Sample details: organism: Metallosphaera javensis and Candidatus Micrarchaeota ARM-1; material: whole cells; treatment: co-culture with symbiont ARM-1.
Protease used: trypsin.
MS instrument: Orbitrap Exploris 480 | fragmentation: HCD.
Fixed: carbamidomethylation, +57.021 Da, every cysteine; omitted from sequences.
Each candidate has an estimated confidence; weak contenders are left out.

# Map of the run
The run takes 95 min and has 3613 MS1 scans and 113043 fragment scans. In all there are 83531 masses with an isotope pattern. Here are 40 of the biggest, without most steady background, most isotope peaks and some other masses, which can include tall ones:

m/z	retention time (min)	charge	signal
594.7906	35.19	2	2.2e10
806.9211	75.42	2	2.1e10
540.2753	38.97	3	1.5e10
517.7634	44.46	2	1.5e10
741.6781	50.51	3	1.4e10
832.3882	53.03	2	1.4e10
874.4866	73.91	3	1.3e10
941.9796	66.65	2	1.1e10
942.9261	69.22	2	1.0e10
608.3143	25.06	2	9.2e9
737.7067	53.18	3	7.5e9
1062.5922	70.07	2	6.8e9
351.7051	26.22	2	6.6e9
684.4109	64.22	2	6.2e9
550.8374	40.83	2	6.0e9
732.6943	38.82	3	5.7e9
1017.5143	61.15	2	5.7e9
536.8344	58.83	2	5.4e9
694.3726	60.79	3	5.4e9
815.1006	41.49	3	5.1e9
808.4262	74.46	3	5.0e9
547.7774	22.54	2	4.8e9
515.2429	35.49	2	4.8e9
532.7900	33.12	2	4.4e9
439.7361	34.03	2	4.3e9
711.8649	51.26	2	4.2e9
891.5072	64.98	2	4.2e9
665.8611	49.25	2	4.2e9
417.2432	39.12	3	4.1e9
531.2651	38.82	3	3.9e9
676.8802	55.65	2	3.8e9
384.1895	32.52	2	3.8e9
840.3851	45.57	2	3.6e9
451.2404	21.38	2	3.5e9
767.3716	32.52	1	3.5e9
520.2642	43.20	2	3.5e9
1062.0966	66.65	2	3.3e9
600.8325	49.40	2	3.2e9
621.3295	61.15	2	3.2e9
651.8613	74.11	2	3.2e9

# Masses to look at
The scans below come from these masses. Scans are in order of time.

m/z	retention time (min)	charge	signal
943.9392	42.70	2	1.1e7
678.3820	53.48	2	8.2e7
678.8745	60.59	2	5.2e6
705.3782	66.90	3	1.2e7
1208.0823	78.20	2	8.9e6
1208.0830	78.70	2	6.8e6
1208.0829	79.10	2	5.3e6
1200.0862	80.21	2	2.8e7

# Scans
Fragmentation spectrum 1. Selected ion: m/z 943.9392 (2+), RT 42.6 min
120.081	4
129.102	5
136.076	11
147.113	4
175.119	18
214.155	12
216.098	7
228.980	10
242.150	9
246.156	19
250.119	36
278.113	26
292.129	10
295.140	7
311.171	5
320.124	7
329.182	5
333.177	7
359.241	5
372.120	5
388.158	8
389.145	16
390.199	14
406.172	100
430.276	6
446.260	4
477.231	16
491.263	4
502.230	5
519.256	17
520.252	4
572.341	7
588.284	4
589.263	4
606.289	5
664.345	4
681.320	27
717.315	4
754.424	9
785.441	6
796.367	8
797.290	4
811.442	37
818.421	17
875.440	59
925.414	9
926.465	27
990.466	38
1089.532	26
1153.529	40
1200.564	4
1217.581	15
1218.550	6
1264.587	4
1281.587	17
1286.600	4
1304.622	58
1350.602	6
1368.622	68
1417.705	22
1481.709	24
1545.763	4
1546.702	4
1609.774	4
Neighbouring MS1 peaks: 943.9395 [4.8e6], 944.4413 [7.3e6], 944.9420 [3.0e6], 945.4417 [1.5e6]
Top hit: NYQISQYDGPGSM[+15.9949]AIAR (near certain, 99%)
Annotation: b(3) 406.172, y(13) 1368.622, y(9) 875.440, y(13)-CH4SO 1304.622, y(11) 1153.529, y(10) 990.466, y(9)-CH4SO 811.442, a(2) 250.119, y(10)-CH4SO 926.465, y(11)-CH4SO 1089.532, b(2) 278.113, y(14) 1481.709, y(14)-CH4SO 1417.705, y(2) 246.156, y(1) 175.119, b(4) 519.256, y(12) 1281.587, y(8) 818.421, b(3)-NH3 389.145, internal QI-CO 214.155, imm Y 136.076, internal YQ 292.129, internal QI 242.150, y(8)-CH4SO 754.424, b(3)-H2O 388.158, internal SQ 216.098, y(4) 430.276, y(13)-H2O 1350.602, b(5) 606.289, internal QIS-H2O 311.171, internal QIS 329.182, y(3) 359.241, b(4)-NH3 502.230, y(15) 1609.774, y(15)-CH4SO 1545.763, b(6)-NH3 717.315, b(5)-H2O 588.284, a(4) 491.263, y(6) 664.345, b(5)-NH3 589.263

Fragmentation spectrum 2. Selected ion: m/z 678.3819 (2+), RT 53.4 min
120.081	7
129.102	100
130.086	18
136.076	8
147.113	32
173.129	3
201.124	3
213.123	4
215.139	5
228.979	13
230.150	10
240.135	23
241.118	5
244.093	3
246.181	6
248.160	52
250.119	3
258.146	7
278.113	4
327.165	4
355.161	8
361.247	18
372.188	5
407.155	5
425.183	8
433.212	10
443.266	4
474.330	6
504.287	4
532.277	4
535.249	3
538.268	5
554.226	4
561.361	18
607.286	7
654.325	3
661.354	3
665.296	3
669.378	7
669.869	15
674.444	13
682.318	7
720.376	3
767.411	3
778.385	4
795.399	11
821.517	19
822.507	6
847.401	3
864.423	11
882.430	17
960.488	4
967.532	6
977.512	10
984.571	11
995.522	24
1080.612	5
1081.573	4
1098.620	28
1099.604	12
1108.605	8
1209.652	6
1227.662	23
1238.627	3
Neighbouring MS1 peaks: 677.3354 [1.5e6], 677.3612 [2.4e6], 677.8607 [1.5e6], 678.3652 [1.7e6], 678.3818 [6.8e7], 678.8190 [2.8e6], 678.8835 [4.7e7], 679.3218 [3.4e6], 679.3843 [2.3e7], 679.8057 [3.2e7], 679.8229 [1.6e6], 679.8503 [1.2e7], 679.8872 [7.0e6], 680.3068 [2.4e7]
Top hit: KENYFLSILTK (near certain, 99%)
Annotation: y(1)-H2O 129.102, y(2) 248.160, y(1) 147.113, y(9) 1098.620, b(8) 995.522, y(10) 1227.662, b(2)-H2O 240.135, y(7) 821.517, y(3) 361.247, y(1)-NH3 130.086, y(5) 561.361, b(7) 882.430, parent-NH3++ 669.869, y(6) 674.444, b(6) 795.399, b(7)-H2O 864.423, y(8) 984.571, b(7)-NH3++ 433.212, a(2) 230.150, b(8)-H2O 977.512, internal NYF 425.183, imm Y 136.076, b(9) 1108.605, b(3)-NH3 355.161, b(5) 682.318, b(2) 258.146, parent-H2O++ 669.378, imm F 120.081, a(8) 967.532, y(4) 474.330, b(10) 1209.652, b(2)-NH3 241.118, y(9)-H2O 1080.612, internal LT 215.139, internal ENY 407.155, internal NYFL 538.268, b(3) 372.188, internal NY 278.113, internal ENYF 554.226, b(6)-NH3 778.385, b(4) 535.249, internal EN 244.093, b(5)-NH3 665.296, a(5) 654.325, internal LS 201.124, a(6) 767.411, internal NY-CO 250.119, internal LS-CO 173.129

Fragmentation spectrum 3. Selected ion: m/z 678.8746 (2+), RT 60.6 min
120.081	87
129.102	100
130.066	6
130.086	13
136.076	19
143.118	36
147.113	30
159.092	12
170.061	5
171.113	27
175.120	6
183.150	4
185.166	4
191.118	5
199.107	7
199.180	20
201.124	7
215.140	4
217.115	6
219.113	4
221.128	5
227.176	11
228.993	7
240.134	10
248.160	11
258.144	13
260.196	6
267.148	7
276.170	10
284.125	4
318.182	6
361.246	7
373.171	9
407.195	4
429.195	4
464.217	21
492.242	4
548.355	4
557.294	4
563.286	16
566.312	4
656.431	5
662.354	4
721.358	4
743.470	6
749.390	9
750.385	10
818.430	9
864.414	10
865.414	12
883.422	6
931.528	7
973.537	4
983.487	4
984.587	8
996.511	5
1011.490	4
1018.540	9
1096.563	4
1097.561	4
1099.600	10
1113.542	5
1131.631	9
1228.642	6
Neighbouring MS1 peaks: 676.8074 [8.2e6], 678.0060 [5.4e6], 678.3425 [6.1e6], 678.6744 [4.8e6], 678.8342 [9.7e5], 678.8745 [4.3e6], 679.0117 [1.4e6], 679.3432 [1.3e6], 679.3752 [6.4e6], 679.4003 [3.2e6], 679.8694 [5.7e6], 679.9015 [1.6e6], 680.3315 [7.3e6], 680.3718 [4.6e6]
Compared with scan 2, the neutral mass is about 0.99 Da heavier. Recurring here: that scan's b(2), y(1), y(2), y(3) and y(8). Moved by the same mass: scan 2's b(3) to 373.171, b(7) to 883.422, b(8) to 996.511, y(9) to 1099.600, y(10) to 1228.642.
Top hit: KEN[+0.9840]YFLSILTK (near certain, 99%)
Annotation: y(1)-H2O 129.102, imm F 120.081, y(1) 147.113, imm Y 136.076, y(1)-NH3 130.086, b(2) 258.144, b(7)-H2O 865.414, y(2) 248.160, b(2)-H2O 240.134, y(9) 1099.600, b(3) 373.171, y(8) 984.587, y(3) 361.246, b(7) 883.422, y(10) 1228.642, y(6)-H2O 656.431, b(8) 996.511

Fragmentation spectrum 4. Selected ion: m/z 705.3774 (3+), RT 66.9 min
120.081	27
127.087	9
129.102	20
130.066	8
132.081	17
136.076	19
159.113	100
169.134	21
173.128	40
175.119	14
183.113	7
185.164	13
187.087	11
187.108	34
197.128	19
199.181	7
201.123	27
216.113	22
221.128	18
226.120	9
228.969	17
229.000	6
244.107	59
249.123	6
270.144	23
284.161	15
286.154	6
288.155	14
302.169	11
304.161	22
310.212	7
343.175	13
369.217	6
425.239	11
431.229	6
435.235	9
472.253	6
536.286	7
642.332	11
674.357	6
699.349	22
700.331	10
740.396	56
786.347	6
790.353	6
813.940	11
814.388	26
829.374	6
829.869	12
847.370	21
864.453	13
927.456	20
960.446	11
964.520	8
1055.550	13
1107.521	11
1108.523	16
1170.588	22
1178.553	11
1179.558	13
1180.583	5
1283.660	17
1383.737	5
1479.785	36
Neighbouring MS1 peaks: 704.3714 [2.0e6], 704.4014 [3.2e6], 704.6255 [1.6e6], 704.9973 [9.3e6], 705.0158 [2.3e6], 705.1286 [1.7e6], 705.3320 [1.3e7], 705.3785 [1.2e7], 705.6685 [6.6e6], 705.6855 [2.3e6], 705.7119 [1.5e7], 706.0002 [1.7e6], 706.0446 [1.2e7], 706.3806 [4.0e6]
Top hit: SVTVTFPVLDKLDYTPYR (near certain, 99%)
Annotation: a(2) 159.113, y(12)++ 740.396, internal VT-CO 173.128, y(12) 1479.785, b(2) 187.108, internal VT 201.123, imm F 120.081, b(3)-H2O 270.144, y(9) 1170.588, y(5) 699.349, internal PV-CO 169.134, y(7) 927.456, imm Y 136.076, internal PV 197.128, internal TF-CO 221.128, y(10) 1283.660, internal TVT-H2O 284.161, y(1) 175.119, b(3) 288.155, y(14)++ 864.453, y(8) 1055.550, internal PVLD 425.239, y(10)++ 642.332, internal TVT 302.169, y(13)++ 813.940, y(3) 435.235, y(16)++ 964.520, y(4) 536.286, internal PVL 310.212, internal VT-H2O 183.113, internal TF 249.123, b(4)-H2O 369.217
Probable co-eluting peptide: GWVVSGEGYAFLGHFSDER, charge 3, m/z 705.00; its peaks: b(2) 244.107, y(2) 304.161, b(3) 343.175, y(6) 790.353, y(7) 847.370, y(9) 1107.521, y(10) 1178.553

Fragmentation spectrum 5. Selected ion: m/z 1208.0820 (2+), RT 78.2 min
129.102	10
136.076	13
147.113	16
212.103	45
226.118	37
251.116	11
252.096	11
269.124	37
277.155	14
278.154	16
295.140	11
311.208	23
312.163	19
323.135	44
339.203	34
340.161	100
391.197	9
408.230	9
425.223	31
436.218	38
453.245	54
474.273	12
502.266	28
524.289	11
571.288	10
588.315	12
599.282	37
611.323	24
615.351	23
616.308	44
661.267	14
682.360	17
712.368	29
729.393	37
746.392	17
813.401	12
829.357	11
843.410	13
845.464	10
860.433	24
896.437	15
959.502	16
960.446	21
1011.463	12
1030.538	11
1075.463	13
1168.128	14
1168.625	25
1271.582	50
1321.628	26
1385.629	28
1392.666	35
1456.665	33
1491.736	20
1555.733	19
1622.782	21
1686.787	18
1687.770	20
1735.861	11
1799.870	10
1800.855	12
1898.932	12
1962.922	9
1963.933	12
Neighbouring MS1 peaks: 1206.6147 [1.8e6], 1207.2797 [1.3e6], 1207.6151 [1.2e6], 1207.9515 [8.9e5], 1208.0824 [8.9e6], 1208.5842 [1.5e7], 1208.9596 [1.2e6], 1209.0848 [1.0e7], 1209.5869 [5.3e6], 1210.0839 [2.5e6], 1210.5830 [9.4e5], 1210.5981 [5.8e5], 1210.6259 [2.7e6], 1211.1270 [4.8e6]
Top hit: NPGAIYLMVANPVDM[+15.9949]MASVFMK (very likely, 95%) or NPGAIYLMVANPVDMM[+15.9949]ASVFMK (long shot, 5%)
The site of the modification is ambiguous.
Annotation for the leading candidate: b(4) 340.161, b(5) 453.245, y(11) 1271.582, b(2) 212.103, b(6) 616.308, b(4)-NH3 323.135, b(5)-NH3 436.218, b(3) 269.124, internal PGA 226.118, b(6)-NH3 599.282, b(7) 729.393, y(13)-CH4SO 1392.666, internal PGAI 339.203, y(13) 1456.665, y(3) 425.223, b(7)-NH3 712.368, internal PGAIY 502.266, y(12) 1385.629, y(12)-CH4SO 1321.628, b(8) 860.433, y(5) 611.323, internal PGAIYL 615.351, y(15)-CH4SO 1622.782, y(14)-CH4SO 1491.736, y(14) 1555.733, y(15) 1686.787, y(6) 682.360, y(1) 147.113, y(2) 278.154, b(9) 959.502, y(8)-CH4SO 896.437, internal IY 277.155, internal PVDM[+15.9949]MA 661.267, b(8)-NH3 843.410, y(9) 1075.463, imm Y 136.076, y(17) 13C 1963.933, y(17)-CH4SO 1898.932, y(7) 813.401, a(6) 588.315, y(9)-CH4SO 1011.463, y(4) 524.289, y(16)-CH4SO 1735.861, b(3)-H2O 251.116, b(3)-NH3 252.096, b(10) 1030.538, y(1)-H2O 129.102, y(16) 1799.870, y(17) 1962.922

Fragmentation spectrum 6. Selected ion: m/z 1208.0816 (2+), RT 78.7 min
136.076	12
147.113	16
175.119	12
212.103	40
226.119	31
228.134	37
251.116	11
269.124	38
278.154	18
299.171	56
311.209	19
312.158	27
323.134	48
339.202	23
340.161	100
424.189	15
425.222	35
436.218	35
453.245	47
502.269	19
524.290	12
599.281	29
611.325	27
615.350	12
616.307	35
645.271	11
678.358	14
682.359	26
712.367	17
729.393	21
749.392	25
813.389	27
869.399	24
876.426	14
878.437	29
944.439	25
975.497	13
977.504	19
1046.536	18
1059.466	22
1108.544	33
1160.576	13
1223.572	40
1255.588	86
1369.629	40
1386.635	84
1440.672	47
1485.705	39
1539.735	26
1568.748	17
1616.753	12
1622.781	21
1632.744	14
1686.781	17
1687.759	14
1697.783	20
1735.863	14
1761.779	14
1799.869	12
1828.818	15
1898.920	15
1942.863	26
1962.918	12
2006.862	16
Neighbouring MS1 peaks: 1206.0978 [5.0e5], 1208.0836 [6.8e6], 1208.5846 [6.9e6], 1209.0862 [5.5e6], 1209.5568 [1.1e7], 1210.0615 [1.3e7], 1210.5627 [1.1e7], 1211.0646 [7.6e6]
Same precursor as scan 5. A modification may sit on another residue here, which would move the fragments between the two sites. Shared peaks include scan 5's y(2), y(3), y(4), y(5), y(6), y(15), y(16) and y(17).
Top hit: NPGAIYLM[+15.9949]VANPVDMMASVFMK (near certain, 99%)
Annotation: b(4) 340.161, y(11) 1255.588, b(4)-NH3 323.134, y(13) 1440.672, b(5) 453.245, y(12) 1369.629, b(2) 212.103, b(3) 269.124, b(6) 616.307, y(3) 425.222, b(5)-NH3 436.218, internal PGA 226.119, b(6)-NH3 599.281, y(5) 611.325, y(14) 1539.735, y(6) 682.359, y(8) 944.439, internal PGAI 339.202, y(9) 1059.466, y(15)-CH4SO 1622.781, b(7) 729.393, internal PGAIY 502.269, y(2) 278.154, b(10) 1046.536, y(15) 1686.781, b(7)-NH3 712.367, y(1) 147.113, internal YLM[+15.9949] 424.189, y(17)-CH4SO 1898.920, b(8) 876.426, y(16)-CH4SO 1735.863, b(11) 1160.576, b(9) 975.497, internal PGAIYL 615.350, y(16) 1799.869, y(17) 1962.918, y(4) 524.290, imm Y 136.076, internal PVDMMA 645.271, b(3)-H2O 251.116

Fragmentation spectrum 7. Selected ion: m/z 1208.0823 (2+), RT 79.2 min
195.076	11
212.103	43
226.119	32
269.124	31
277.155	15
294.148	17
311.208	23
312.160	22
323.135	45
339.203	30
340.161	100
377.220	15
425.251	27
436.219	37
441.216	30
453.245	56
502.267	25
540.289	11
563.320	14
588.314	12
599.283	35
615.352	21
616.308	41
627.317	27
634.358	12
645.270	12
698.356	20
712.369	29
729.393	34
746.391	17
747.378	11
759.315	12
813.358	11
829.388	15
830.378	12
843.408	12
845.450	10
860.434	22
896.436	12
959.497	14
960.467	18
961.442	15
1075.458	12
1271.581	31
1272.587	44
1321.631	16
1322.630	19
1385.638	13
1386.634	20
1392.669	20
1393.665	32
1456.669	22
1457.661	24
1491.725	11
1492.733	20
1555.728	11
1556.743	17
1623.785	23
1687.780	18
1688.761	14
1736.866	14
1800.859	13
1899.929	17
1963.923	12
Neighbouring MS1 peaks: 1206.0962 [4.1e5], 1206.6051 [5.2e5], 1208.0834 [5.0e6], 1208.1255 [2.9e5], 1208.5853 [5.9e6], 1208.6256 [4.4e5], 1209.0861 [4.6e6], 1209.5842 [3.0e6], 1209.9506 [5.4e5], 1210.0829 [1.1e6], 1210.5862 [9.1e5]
The same precursor as scan 5. A modification may sit on another residue here, which would move the fragments between the two sites. Shared peaks include that scan's b(6), b(7), b(8), b(9), y(9), y(11), y(13) and y(14).
Top hit: NPGAIYLMVANPVDMMASVFM[+15.9949]K (near certain, 99%)
Annotation: b(4) 340.161, b(5) 453.245, b(4)-NH3 323.135, y(11) 13C 1272.587, b(2) 212.103, b(6) 616.308, b(5)-NH3 436.219, b(6)-NH3 599.283, b(7) 729.393, internal PGA 226.119, y(13)-CH4SO 13C 1393.665, y(11) 1271.581, b(3) 269.124, y(3) 441.216, internal PGAI 339.203, b(7)-NH3 712.369, a(5) 425.251, y(5) 627.317, internal PGAIY 502.267, y(13) 13C 1457.661, y(13) 1456.669, b(8) 860.434, internal PGAIYL 615.352, y(6) 698.356, y(13)-CH4SO 1392.669, y(12)-CH4SO 13C 1322.630, y(14) 13C 1556.743, y(2) 294.148, y(12)-CH4SO 1321.631, y(3)-CH4SO 377.220, y(7) 829.388, internal IY 277.155, b(9) 959.497, y(5)-CH4SO 563.320, a(6) 588.314, internal PVDMMA 645.270, b(8)-NH3 843.408, y(6)-CH4SO 634.358, y(9) 1075.458, y(8)-CH4SO 896.436, y(14) 1555.728, y(4) 540.289, b(2)-NH3 195.076, y(14)-CH4SO 1491.725

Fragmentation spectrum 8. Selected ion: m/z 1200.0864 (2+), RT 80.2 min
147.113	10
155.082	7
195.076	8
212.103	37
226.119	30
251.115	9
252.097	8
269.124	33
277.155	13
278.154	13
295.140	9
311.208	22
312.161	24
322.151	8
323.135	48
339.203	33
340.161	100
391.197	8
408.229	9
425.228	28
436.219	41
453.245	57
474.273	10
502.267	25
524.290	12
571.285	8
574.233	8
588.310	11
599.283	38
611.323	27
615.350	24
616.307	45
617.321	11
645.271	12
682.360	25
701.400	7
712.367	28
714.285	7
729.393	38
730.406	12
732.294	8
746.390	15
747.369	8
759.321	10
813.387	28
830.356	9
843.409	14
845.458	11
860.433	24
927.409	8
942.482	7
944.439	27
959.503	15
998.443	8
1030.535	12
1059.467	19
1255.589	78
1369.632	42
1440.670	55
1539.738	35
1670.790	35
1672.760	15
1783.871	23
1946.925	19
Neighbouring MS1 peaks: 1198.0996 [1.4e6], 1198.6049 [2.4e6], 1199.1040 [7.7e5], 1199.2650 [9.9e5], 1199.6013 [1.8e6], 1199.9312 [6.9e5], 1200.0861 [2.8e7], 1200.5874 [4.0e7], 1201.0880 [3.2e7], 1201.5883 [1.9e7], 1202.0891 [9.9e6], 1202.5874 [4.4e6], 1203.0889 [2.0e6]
Relative to scan 6, this peptide measures about 15.99 Da lighter. Recurring here: that scan's y(5), y(6), y(8), y(9), y(11), y(12), y(13) and y(14). Moved by the same mass: scan 6's b(8) to 860.433, b(9) to 959.503, b(10) to 1030.535, y(15) to 1670.790, y(16) to 1783.871.
Top hit: NPGAIYLMVANPVDMMASVFMK (near certain, 99%)
Annotation: b(4) 340.161, y(11) 1255.589, b(5) 453.245, y(13) 1440.670, b(4)-NH3 323.135, b(6) 616.307, y(12) 1369.632, b(5)-NH3 436.219, b(7) 729.393, b(6)-NH3 599.283, b(2) 212.103, y(15) 1670.790, y(14) 1539.738, internal PGAI 339.203, b(3) 269.124, internal PGA 226.119, b(7)-NH3 712.367, y(8) 944.439, y(5) 611.323, internal PGAIY 502.267, y(6) 682.360, internal PGAIYL 615.350, b(8) 860.433, y(16) 1783.871, y(9) 1059.467, y(17) 1946.925, b(9) 959.503, b(8)-NH3 843.409, y(2) 278.154, internal IY 277.155, internal PVDMMA 645.271, y(4) 524.290, b(10) 1030.535, y(1) 147.113, b(3)-H2O 251.115, b(3)-NH3 252.097, b(2)-NH3 195.076, y(8)-NH3 927.409, internal PVDMM 574.233, b(4)-H2O 322.151, b(9)-NH3 942.482, a(7) 701.400, internal PG 155.082

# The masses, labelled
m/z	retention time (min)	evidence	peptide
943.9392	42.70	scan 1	NYQISQYDGPGSM[+15.9949]AIAR
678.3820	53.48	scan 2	KENYFLSILTK
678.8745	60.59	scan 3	KEN[+0.9840]YFLSILTK
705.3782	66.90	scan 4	SVTVTFPVLDKLDYTPYR
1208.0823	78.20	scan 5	NPGAIYLMVANPVDM[+15.9949]MASVFMK (site uncertain)
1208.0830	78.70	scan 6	NPGAIYLM[+15.9949]VANPVDMMASVFMK
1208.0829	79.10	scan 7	NPGAIYLMVANPVDMMASVFM[+15.9949]K
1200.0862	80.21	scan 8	NPGAIYLMVANPVDMMASVFMK